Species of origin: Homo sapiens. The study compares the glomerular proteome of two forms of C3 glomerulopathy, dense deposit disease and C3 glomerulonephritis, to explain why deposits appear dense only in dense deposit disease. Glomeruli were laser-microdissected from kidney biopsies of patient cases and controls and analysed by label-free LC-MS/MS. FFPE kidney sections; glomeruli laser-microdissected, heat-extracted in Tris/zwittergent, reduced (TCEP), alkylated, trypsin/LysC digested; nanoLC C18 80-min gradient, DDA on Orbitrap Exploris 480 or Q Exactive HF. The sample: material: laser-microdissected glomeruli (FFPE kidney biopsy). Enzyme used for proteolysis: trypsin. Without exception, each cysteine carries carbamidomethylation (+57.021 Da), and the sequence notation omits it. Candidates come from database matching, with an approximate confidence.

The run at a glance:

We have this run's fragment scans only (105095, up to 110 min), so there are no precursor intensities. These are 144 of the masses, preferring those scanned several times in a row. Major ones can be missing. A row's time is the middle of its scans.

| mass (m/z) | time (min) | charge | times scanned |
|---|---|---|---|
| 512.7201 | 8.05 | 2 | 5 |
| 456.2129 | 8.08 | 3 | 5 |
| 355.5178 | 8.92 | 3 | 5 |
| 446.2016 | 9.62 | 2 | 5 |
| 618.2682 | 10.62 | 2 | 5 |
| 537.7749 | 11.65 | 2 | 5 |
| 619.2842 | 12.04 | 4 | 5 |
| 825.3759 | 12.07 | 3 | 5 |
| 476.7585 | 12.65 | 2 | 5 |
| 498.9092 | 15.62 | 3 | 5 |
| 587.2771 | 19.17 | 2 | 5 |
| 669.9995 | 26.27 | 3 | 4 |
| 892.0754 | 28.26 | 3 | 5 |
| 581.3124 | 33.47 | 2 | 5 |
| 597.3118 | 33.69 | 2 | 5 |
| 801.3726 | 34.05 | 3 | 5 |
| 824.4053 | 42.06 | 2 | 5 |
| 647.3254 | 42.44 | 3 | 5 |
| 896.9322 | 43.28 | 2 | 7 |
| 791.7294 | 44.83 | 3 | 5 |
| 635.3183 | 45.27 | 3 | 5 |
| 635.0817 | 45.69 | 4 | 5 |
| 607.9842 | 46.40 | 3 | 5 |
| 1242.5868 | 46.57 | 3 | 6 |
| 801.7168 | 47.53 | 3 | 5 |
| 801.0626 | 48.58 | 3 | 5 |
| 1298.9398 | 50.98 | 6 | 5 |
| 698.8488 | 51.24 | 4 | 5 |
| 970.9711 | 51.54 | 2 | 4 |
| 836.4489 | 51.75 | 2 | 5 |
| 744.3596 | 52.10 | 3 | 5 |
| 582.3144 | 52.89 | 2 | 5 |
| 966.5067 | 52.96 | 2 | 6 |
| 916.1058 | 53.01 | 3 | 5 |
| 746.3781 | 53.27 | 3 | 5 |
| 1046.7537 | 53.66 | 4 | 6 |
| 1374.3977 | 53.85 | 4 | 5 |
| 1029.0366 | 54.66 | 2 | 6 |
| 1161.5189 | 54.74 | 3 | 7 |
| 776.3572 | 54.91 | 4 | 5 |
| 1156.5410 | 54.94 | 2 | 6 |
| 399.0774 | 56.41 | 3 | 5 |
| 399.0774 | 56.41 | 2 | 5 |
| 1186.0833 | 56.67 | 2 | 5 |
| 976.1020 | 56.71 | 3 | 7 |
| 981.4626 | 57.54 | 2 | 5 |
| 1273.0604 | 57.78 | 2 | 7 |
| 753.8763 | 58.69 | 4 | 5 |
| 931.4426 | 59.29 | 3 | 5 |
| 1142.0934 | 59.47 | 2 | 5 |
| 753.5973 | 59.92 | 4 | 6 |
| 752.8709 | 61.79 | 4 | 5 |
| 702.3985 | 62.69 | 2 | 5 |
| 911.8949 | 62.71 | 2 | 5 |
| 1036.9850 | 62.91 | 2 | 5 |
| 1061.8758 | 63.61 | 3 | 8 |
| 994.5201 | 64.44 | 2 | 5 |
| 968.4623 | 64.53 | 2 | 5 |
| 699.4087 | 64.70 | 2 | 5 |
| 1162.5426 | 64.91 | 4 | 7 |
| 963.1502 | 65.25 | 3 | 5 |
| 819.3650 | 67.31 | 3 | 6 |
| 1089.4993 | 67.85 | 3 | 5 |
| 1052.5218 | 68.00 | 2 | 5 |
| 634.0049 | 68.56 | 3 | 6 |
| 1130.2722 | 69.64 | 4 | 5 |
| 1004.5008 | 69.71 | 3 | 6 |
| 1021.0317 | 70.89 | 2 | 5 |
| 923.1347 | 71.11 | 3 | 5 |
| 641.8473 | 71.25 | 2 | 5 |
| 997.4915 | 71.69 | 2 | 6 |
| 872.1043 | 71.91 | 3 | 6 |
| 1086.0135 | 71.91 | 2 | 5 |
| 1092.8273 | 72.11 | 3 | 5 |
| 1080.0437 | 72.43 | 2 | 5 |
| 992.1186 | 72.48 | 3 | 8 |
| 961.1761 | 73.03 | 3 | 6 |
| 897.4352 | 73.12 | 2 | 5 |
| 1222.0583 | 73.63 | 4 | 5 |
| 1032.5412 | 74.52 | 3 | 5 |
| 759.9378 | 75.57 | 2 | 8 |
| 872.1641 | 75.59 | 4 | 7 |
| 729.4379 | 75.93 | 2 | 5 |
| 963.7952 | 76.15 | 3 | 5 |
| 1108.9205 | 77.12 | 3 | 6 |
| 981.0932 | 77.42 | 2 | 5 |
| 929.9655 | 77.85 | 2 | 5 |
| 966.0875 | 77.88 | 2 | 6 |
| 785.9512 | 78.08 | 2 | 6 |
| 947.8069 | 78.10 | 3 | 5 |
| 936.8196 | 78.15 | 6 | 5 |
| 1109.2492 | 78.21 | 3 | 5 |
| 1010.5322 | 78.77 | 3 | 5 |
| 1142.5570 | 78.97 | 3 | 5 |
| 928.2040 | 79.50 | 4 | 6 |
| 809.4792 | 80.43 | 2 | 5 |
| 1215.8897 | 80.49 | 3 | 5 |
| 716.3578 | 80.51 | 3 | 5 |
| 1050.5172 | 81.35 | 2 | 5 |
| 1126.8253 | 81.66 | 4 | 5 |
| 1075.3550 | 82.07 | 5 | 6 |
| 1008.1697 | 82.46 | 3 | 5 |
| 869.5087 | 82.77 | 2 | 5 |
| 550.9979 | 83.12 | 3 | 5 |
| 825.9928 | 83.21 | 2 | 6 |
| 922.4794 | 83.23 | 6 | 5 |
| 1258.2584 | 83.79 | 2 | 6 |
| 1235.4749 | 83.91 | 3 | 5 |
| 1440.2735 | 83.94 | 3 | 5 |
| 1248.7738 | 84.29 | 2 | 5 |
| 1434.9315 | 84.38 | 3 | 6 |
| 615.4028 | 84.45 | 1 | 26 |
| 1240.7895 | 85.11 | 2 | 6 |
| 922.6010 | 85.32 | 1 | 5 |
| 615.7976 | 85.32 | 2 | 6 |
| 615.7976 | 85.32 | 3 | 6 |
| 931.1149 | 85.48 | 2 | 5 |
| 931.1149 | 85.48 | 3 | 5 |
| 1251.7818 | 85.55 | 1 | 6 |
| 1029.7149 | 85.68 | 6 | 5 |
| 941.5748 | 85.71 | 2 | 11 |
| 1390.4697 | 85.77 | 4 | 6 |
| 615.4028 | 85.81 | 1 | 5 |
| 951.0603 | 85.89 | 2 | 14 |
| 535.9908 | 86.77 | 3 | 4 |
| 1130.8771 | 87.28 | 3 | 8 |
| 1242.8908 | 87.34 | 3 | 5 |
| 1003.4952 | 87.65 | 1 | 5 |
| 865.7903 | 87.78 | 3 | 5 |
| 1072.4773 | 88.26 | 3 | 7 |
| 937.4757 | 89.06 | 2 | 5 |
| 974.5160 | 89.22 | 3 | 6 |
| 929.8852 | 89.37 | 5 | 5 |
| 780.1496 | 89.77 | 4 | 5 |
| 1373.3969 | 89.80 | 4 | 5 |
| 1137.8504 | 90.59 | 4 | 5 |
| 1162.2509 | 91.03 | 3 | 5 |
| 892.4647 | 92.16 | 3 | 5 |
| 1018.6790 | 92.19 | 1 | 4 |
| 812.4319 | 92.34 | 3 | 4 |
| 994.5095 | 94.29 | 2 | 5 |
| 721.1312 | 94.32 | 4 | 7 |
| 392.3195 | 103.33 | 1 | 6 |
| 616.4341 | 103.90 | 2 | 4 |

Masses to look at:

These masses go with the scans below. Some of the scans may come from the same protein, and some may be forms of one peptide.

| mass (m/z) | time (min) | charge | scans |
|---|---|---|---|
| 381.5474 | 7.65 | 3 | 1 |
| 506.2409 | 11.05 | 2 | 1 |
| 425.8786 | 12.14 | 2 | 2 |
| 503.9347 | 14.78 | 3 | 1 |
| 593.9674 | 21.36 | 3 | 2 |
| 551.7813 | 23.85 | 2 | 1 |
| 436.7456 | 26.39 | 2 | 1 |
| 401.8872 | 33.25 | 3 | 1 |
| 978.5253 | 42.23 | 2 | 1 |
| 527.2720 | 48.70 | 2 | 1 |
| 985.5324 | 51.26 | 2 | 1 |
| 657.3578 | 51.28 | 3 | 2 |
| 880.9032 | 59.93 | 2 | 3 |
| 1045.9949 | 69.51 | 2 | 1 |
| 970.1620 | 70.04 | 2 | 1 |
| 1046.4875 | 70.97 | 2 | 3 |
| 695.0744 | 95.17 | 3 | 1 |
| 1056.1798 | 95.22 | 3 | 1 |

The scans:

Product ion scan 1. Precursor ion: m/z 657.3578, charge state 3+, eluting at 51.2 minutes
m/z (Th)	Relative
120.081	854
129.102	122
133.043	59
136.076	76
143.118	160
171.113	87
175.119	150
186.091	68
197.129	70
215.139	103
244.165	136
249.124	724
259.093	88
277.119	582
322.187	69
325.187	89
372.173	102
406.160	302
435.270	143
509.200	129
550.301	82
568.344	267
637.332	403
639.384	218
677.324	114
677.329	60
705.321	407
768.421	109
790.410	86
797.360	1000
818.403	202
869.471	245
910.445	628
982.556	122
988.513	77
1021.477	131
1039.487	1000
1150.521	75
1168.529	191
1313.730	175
Top hit: VAPE(+14.02)EHPTLLTEAPLNPK
Conf.: 20%
Alternatives: VAPEE(+14.02)HPTLLTEAPLNPK (confidence 20%)
The peaks do not settle the modification site.
Protein: Actin, alpha cardiac muscle 1 (ACTC1, P68032) (or a close relative), if the peptide is right
Annotated peaks, taking the likeliest candidate: {"129.10": "y1-H2O", "143.12": "a2", "171.11": "b2", "244.17": "y2", "568.34": "y5", "639.38": "y6", "677.32": "b6", "768.42": "y7", "869.47": "y8", "982.56": "y9", "988.51": "b9"}

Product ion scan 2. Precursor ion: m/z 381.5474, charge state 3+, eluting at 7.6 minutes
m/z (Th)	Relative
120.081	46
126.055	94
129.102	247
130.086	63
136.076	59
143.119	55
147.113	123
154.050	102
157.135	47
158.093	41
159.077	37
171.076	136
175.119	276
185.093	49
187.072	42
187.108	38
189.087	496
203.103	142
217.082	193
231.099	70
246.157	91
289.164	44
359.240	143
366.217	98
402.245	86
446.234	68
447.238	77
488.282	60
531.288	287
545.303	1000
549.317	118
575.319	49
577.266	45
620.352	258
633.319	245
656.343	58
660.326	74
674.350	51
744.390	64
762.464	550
Top hit: GNKVNEVLNR
Conf.: 90%
Alternatives: none found
Protein: GTP-binding protein 4 (GTPBP4, Q9BZE4)
Annotated peaks: {"158.09": "y1-NH3", "175.12": "y1", "289.16": "y2", "402.25": "y3", "744.39": "y6"}

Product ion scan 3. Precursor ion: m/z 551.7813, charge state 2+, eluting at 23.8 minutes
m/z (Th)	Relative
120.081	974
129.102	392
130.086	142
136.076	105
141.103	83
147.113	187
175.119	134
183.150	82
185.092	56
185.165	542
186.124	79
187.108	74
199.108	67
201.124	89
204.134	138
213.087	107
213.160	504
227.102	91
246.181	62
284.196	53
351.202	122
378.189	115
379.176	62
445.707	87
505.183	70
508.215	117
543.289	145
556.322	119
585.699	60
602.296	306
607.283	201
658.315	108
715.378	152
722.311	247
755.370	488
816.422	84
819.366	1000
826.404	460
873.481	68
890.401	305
Top hit: LVAPDVEGM(+15.99)R
Conf.: 99%
Alternatives: none found
Protein: Zinc finger protein 185 (ZNF185, O15231)
Annotated peaks: {"175.12": "y1", "185.17": "a2", "213.16": "b2", "284.20": "b3", "379.18": "y3", "445.71": "y8^2+", "508.22": "y4", "543.29": "y5-CH4SO", "607.28": "y5", "658.32": "y6-CH4SO", "722.31": "y6", "755.37": "y7-CH4SO", "819.37": "y7", "826.40": "y8-CH4SO", "890.40": "y8"}

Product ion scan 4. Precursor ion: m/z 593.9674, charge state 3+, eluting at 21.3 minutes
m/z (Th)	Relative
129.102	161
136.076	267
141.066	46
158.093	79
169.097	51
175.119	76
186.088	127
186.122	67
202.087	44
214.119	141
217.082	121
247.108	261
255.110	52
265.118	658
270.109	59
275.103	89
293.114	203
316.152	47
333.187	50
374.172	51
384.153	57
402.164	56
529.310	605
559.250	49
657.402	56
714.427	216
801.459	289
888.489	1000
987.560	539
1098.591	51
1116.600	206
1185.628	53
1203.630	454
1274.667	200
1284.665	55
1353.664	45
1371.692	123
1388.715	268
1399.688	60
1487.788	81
Top hit: EYVNASEVSSGKPVSAR
Conf.: 99%
Alternatives: none found
Protein: Zinc finger protein 185 (ZNF185, O15231)
Annotated peaks: {"136.08": "Imm-Y", "158.09": "y1-NH3", "175.12": "y1", "186.09": "internal NA", "186.12": "internal GK", "214.12": "internal VN", "217.08": "internal SE", "265.12": "a2", "275.10": "b2-H2O", "293.11": "b2", "316.15": "internal SEV", "333.19": "y3", "374.17": "b3-H2O", "402.16": "internal NASE", "529.31": "y5", "559.25": "b5-H2O", "657.40": "y6", "714.43": "y7", "801.46": "y8", "888.49": "y9", "987.56": "y10", "1098.59": "y11-H2O", "1116.60": "y11", "1185.63": "y12-H2O", "1203.63": "y12", "1274.67": "y13", "1371.69": "y14-NH3", "1388.72": "y14", "1487.79": "y15"}

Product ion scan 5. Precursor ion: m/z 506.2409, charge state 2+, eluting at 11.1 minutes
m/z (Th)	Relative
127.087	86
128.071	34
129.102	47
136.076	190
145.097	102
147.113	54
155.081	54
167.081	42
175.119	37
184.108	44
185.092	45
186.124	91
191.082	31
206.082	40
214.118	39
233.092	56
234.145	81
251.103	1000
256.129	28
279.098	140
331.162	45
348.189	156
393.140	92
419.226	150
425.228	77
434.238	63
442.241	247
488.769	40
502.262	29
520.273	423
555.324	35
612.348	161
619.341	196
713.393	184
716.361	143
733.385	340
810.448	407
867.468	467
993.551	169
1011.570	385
Top hit: DYNVTANSK
Conf.: 99%
Alternatives: none found
Protein: L-lactate dehydrogenase A chain (LDHA, P00338)
Annotated peaks: {"129.10": "y1-H2O", "136.08": "Imm-Y", "147.11": "y1", "186.12": "internal NV-CO", "214.12": "internal NV", "234.15": "y2", "251.10": "a2", "279.10": "b2", "331.16": "y3-NH3", "348.19": "y3", "393.14": "b3", "419.23": "y4", "502.26": "y5-H2O", "520.27": "y5", "619.34": "y6", "716.36": "y7-NH3", "733.39": "y7"}

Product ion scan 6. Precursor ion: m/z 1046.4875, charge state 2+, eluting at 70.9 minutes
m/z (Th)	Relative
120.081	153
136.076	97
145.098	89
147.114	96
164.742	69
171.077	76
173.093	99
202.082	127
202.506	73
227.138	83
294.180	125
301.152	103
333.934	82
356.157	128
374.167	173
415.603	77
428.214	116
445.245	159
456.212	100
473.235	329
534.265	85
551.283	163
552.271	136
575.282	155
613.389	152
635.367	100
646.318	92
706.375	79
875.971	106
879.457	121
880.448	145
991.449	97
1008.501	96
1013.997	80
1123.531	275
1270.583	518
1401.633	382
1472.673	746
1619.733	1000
Top hit: ATSNVFAMFDQ(+0.98)SQIQEFK
Conf.: 70%
Alternatives: ATSNVFAMFDQSQ(+0.98)IQEFK (confidence 20%); ATSNVFAMFDQSQIQ(+0.98)EFK (confidence 10%)
The peaks do not settle the modification site.
Protein: Myosin regulatory light chain 12A (MYL12A, P19105) (or a close relative)
Annotated peaks, taking the likeliest candidate: {"120.08": "Imm-F", "145.10": "a2", "147.11": "y1", "173.09": "b2", "202.08": "internal SN", "294.18": "y2", "301.15": "internal SNV", "356.16": "b4-H2O", "374.17": "b4", "456.21": "b5-NH3", "473.24": "b5", "551.28": "y4", "879.46": "y7", "1008.50": "y8", "1123.53": "y9", "1270.58": "y10", "1401.63": "y11", "1472.67": "y12", "1619.73": "y13"}

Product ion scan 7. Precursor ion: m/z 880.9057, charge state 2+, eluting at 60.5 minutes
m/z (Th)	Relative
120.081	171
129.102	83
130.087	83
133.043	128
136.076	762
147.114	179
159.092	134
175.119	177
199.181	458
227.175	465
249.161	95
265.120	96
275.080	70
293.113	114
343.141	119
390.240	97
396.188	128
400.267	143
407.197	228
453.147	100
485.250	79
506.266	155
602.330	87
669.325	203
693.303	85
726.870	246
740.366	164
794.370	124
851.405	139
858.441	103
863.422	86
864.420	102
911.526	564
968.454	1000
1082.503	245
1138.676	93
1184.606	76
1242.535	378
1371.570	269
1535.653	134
Top hit: LLYECNPMAYVMEK
Conf.: 99%
Alternatives: none found
Protein: Fructose-1,6-bisphosphatase 1 (FBP1, P09467)
Annotated peaks: {"129.10": "y1-H2O", "130.09": "y1-NH3", "133.04": "Imm-C(cam)", "136.08": "Imm-Y", "147.11": "y1", "199.18": "a2", "227.18": "b2", "265.12": "internal YE-CO", "275.08": "internal CN", "293.11": "internal YE", "343.14": "internal NPM", "390.24": "b3", "407.20": "y3", "453.15": "internal YEC", "506.27": "y4", "669.33": "y5", "740.37": "y6", "968.45": "y8", "1082.50": "y9", "1242.54": "y10", "1371.57": "y11"}

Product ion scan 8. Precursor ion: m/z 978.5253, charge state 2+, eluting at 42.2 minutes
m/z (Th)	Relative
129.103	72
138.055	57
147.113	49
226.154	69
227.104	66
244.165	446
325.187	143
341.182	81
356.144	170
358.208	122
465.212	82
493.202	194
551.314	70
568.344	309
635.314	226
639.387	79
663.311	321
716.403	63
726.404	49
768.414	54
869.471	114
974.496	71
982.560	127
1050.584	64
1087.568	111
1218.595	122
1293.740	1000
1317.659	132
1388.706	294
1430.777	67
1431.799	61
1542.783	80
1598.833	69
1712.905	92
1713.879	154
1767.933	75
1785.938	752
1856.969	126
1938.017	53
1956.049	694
Top hit: VAPEEHPTLLTEAPLNPK
Conf.: 99%
Alternatives: none found
Protein: Actin, alpha cardiac muscle 1 (ACTC1, P68032) (or a close relative)
Annotated peaks: {"129.10": "y1-H2O", "147.11": "y1", "226.15": "y2-H2O", "227.10": "internal PE", "244.17": "y2", "325.19": "internal PLN", "341.18": "y3-NH3", "356.14": "internal PEE", "358.21": "y3", "465.21": "internal EHPT", "493.20": "internal PEEH", "551.31": "y5-NH3", "568.34": "y5", "635.31": "a6", "639.39": "y6", "663.31": "b6", "768.41": "y7", "869.47": "y8", "974.50": "b9", "982.56": "y9", "1087.57": "b10", "1293.74": "y12", "1317.66": "b12", "1388.71": "b13", "1430.78": "y13", "1598.83": "b15", "1712.91": "b16", "1767.93": "y16-H2O", "1785.94": "y16", "1856.97": "y17", "1956.05": "precursor"}

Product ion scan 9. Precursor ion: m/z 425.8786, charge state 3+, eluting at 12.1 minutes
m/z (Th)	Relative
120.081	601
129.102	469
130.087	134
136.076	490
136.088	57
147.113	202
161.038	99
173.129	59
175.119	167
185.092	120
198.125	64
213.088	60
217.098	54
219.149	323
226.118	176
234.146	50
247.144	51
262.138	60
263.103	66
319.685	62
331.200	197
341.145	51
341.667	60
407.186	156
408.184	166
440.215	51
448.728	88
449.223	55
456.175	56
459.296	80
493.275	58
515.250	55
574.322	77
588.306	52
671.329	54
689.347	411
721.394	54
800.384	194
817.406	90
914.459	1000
Top hit: VFDPQN(+0.98)DKPSK
Conf.: 98%
Alternatives: none found
Protein: Actin-related protein 2/3 complex subunit 3 (ARPC3, O15145)
Annotated peaks: {"120.08": "Imm-F", "129.10": "y1-H2O", "130.09": "y1-NH3", "147.11": "y1", "185.09": "internal PS", "198.13": "internal PQ-CO", "213.09": "internal DP", "219.15": "a2", "226.12": "internal PQ", "234.15": "y2", "247.14": "b2", "263.10": "internal FD", "331.20": "y3", "341.15": "internal DPQ", "448.73": "y8-H2O^2+", "449.22": "y8-NH3^2+", "456.18": "internal DPQN(+0.98)", "459.30": "y4", "515.25": "y9^2+", "574.32": "y5", "671.33": "y6-H2O", "689.35": "y6", "800.38": "y7-NH3", "817.41": "y7", "914.46": "y8"}

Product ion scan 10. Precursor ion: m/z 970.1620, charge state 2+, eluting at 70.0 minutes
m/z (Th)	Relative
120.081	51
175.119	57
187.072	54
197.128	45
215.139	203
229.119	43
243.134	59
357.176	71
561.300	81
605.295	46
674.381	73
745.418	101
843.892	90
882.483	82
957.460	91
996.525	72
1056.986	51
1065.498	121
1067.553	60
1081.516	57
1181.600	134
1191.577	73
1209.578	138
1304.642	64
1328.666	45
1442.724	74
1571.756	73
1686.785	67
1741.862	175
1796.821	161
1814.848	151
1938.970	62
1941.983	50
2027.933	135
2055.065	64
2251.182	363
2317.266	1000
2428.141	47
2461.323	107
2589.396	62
Top hit: no reliable match
Part of the spectrum fits: EIGEATEHLTQLEADLTDVQDENFNANHALSGLER/4 at m/z 970.71, with y1 175.12, b2 243.13, y5 561.30, y6 674.38, y7 745.42, y8 882.48, y9 996.53, y10 1067.55, b10 1081.52, y11 1181.60, b11 1209.58, y12 1328.67, y14 1571.76, y15 1686.79, y16 1814.85

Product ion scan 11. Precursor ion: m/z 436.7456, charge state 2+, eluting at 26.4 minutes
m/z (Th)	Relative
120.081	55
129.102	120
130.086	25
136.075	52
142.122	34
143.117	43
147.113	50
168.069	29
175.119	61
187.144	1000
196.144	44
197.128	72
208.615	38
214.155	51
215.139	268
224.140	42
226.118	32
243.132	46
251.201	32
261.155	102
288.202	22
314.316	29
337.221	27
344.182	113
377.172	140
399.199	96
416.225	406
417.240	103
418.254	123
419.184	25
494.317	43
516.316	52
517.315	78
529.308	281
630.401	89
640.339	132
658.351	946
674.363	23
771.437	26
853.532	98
Top hit: TIELPSGR
Conf.: 99%
Alternatives: none found
Protein: Zinc finger protein 185 (ZNF185, O15231)
Annotated peaks: {"175.12": "y1", "187.14": "a2", "197.13": "b2-H2O", "208.62": "y4^2+", "215.14": "b2", "243.13": "internal IE", "344.18": "b3", "399.20": "y4-NH3", "416.23": "y4", "529.31": "y5", "640.34": "y6-H2O", "658.35": "y6", "771.44": "y7"}

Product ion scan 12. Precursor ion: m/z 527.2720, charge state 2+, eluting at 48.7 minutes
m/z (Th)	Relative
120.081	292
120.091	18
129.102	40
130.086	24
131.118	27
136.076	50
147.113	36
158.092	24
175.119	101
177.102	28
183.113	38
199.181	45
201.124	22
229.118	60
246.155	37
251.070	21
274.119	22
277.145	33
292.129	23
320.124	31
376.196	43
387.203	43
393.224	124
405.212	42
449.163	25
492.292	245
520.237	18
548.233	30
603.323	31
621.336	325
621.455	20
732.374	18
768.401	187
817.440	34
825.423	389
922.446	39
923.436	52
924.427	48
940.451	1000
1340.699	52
Top hit: LN(+0.98)GFEVFAR
Conf.: 99%
Alternatives: none found
Protein: Integrin alpha-V (ITGAV, P06756)
Annotated peaks: {"120.08": "Imm-F", "158.09": "y1-NH3", "175.12": "y1", "201.12": "a2", "229.12": "b2", "246.16": "y2", "320.12": "internal N(+0.98)GF", "376.20": "y3-NH3", "393.22": "y3", "449.16": "internal N(+0.98)GFE", "492.29": "y4", "603.32": "y5-H2O", "621.34": "y5", "768.40": "y6", "825.42": "y7", "922.45": "y8-H2O", "940.45": "y8"}

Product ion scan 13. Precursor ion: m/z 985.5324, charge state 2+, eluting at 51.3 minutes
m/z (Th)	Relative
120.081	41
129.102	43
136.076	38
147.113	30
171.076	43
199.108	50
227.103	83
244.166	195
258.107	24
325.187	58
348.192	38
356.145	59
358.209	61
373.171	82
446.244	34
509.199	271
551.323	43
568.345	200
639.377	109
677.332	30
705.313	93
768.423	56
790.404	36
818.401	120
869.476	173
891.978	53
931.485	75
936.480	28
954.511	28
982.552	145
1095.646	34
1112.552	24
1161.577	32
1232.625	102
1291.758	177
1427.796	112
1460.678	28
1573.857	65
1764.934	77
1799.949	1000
Compared with scan 8, the neutral mass is about 14.01 Da heavier. Recurring here: scan 8's y1, y2, y3, y5, y6, y7, y8 and y9. Moved by the same mass: that scan's b6 to 677.33, y16 to 1799.95.
Top hit: VAPEE(+14.02)HPTLLTEAPLNPK
Conf.: 80%
Alternatives: VAPE(+14.02)EHPTLLTEAPLNPK (confidence 5%)
The peaks do not settle the modification site.
Protein: Actin, alpha cardiac muscle 1 (ACTC1, P68032) (or a close relative)
Annotated peaks, taking the likeliest candidate: {"129.10": "y1-H2O", "147.11": "y1", "199.11": "internal PT", "227.10": "internal PE", "244.17": "y2", "325.19": "internal PLN", "358.21": "y3", "551.32": "y5-NH3", "568.35": "y5", "639.38": "y6", "677.33": "b6", "768.42": "y7", "869.48": "y8", "891.98": "y16-NH3^2+", "982.55": "y9", "1095.65": "y10", "1573.86": "y14", "1799.95": "y16"}

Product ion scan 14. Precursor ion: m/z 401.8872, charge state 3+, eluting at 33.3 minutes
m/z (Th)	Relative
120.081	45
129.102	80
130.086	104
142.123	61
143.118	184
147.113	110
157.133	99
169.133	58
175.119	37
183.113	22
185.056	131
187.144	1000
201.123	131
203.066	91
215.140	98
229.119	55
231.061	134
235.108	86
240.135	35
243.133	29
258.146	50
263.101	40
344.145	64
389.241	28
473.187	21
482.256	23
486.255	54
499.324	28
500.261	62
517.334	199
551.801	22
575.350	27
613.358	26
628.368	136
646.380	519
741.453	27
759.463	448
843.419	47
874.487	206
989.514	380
Top hit: DLSELEEKLK
Conf.: 99%
Alternatives: none found
Protein: Leucine carboxyl methyltransferase 1 (LCMT1, Q9UIC8)
Annotated peaks: {"129.10": "y1-H2O", "130.09": "y1-NH3", "147.11": "y1", "201.12": "a2", "229.12": "b2", "499.32": "y4-H2O", "517.33": "y4", "628.37": "y5-H2O", "646.38": "y5", "741.45": "y6-H2O", "759.46": "y6"}

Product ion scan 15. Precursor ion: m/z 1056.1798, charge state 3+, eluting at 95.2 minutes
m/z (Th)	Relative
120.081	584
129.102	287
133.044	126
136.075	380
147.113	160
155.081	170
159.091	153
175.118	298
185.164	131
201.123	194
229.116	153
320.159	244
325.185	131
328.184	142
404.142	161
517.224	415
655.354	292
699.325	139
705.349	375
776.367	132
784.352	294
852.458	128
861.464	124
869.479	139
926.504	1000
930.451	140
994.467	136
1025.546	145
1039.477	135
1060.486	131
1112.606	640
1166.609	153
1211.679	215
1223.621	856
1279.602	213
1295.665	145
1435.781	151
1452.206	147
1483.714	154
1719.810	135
Top hit: YVVCFDPLDGSSNIDCLVSVGTIFGIYR
Conf.: 90%
Alternatives: none found
Protein: Fructose-1,6-bisphosphatase 1 (FBP1, P09467)
Annotated peaks: {"120.08": "Imm-F", "133.04": "Imm-C(cam)", "136.08": "Imm-Y", "175.12": "y1", "201.12": "internal LD-CO", "229.12": "internal LD", "328.18": "y5^2+", "655.35": "y5", "852.46": "y7-NH3", "869.48": "y7", "926.50": "y8", "994.47": "b8", "1112.61": "y10", "1211.68": "y11"}

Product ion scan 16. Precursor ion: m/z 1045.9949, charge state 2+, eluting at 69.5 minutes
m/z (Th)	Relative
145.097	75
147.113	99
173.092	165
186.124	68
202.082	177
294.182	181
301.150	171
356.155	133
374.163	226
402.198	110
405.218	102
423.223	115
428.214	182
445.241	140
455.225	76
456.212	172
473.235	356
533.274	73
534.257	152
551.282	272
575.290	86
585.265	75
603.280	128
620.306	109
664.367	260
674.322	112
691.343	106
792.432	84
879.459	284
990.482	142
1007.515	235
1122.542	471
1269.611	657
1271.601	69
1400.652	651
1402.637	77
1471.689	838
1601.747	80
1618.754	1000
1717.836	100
Top hit: ATSNVFAMFDQSQIQEFK
Conf.: 99%
Alternatives: none found
Protein: Myosin regulatory light chain 12A (MYL12A, P19105) (or a close relative)
Annotated peaks: {"145.10": "a2", "147.11": "y1", "173.09": "b2", "202.08": "internal SN", "294.18": "y2", "301.15": "internal SNV", "356.16": "b4-H2O", "374.16": "b4", "402.20": "internal TSNV", "405.22": "y3-H2O", "423.22": "y3", "445.24": "a5", "455.23": "b5-H2O", "456.21": "b5-NH3", "473.24": "b5", "533.27": "y4-H2O", "534.26": "y4-NH3", "551.28": "y4", "603.28": "b6-NH3", "620.31": "b6", "664.37": "y5", "674.32": "b7-NH3", "691.34": "b7", "792.43": "y6", "879.46": "y7", "990.48": "y8-NH3", "1007.52": "y8", "1122.54": "y9", "1269.61": "y10", "1400.65": "y11", "1471.69": "y12", "1601.75": "y13-NH3", "1618.75": "y13", "1717.84": "y14"}

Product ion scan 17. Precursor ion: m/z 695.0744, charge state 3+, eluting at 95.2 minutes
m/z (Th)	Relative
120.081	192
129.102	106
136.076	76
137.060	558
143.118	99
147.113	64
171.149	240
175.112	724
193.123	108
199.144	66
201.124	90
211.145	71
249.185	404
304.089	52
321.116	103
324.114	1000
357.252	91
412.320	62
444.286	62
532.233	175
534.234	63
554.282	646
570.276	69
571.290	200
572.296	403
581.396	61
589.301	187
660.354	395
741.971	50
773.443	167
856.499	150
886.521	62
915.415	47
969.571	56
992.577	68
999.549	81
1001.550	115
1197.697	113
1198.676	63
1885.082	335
Top hit: VVECIK(+14.02)IILDLISESPIK
Conf.: 80%
Alternatives: VVE(+14.02)CIKIILDLISESPIK (confidence 10%)
The peaks do not settle the modification site.
Protein: Heterogeneous nuclear ribonucleoprotein K (HNRNPK, P61978)
Annotated peaks, taking the likeliest candidate: {"129.10": "y1-H2O", "147.11": "y1", "171.15": "a2", "199.14": "b2", "357.25": "y3", "444.29": "y4", "660.35": "y6", "741.97": "y13^2+", "773.44": "y7", "856.50": "b7", "886.52": "y8", "969.57": "b8", "992.58": "y17^2+", "1001.55": "y9", "1197.70": "b10", "1885.08": "y16"}

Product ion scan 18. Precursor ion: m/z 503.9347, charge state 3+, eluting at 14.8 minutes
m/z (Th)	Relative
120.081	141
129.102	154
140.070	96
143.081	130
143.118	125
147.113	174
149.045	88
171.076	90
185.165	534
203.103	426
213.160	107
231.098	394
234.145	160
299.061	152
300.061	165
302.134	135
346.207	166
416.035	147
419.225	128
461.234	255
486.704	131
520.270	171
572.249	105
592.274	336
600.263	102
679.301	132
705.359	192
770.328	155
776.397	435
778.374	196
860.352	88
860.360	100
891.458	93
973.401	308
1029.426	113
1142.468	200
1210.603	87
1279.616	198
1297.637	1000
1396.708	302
Relative to scan 5, this peptide measures about 498.32 Da heavier. Recurring here: that scan's y1, y2, y4 and y5. Moved by the same mass: that scan's b3 to 891.46 (b8 here).
Top hit: IVSGK(+14.02)DYNVTANSK
Conf.: 70%
Alternatives: IVSGKD(+14.02)YNVTANSK (confidence 15%)
The peaks do not settle the modification site.
Protein: L-lactate dehydrogenase A chain (LDHA, P00338)
Annotated peaks, taking the likeliest candidate: {"129.10": "y1-H2O", "147.11": "y1", "185.17": "a2", "213.16": "b2", "234.15": "y2", "419.23": "y4", "520.27": "y5", "891.46": "b8", "1210.60": "y11", "1279.62": "y12-H2O", "1297.64": "y12", "1396.71": "y13"}

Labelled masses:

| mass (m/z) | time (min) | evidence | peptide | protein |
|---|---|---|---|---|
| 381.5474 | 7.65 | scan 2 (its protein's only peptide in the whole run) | GNKVNEVLNR | GTPBP4 (rests on one peptide) |
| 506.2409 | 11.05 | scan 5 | DYNVTANSK | LDHA |
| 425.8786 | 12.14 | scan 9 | VFDPQN(+0.98)DKPSK | ARPC3 |
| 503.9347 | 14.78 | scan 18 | IVSGK(+14.02)DYNVTANSK (site uncertain) | LDHA |
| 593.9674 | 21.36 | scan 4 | EYVNASEVSSGKPVSAR | ZNF185 |
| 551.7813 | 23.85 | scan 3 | LVAPDVEGM(+15.99)R | ZNF185 |
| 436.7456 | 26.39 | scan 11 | TIELPSGR | ZNF185 |
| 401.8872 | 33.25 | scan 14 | DLSELEEKLK | LCMT1 |
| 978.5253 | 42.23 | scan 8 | VAPEEHPTLLTEAPLNPK | ACTC1 (or a close relative) |
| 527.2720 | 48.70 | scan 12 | LN(+0.98)GFEVFAR | ITGAV |
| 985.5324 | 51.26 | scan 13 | VAPEE(+14.02)HPTLLTEAPLNPK (site uncertain) | ACTC1 (or a close relative) |
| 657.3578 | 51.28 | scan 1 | VAPE(+14.02)EHPTLLTEAPLNPK (only a guess) | ACTC1 (or a close relative), if the peptide is right |
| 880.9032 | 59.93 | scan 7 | LLYECNPMAYVMEK | FBP1 |
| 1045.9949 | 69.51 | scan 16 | ATSNVFAMFDQSQIQEFK | MYL12A (or a close relative) |
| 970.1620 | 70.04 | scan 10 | no label | - |
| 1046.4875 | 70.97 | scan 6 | ATSNVFAMFDQ(+0.98)SQIQEFK (site uncertain) | MYL12A (or a close relative) |
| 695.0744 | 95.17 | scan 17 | VVECIK(+14.02)IILDLISESPIK (site uncertain) | HNRNPK |
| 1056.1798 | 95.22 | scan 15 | YVVCFDPLDGSSNIDCLVSVGTIFGIYR | FBP1 |

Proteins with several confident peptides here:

- Scans 3, 4 and 11: 3 peptides of Zinc finger protein 185 (ZNF185, O15231). These scans cover residues 52-59, 296-305 and 580-596 of its 689 residues.
- Scans 5 and 18: 2 peptides of L-lactate dehydrogenase A chain (LDHA, P00338). These scans cover residues 77-90 of its 332 residues.
- Scans 7 and 15: 2 peptides of Fructose-1,6-bisphosphatase 1 (FBP1, P09467). These scans cover residues 114-141 and 278-291 of its 338 residues.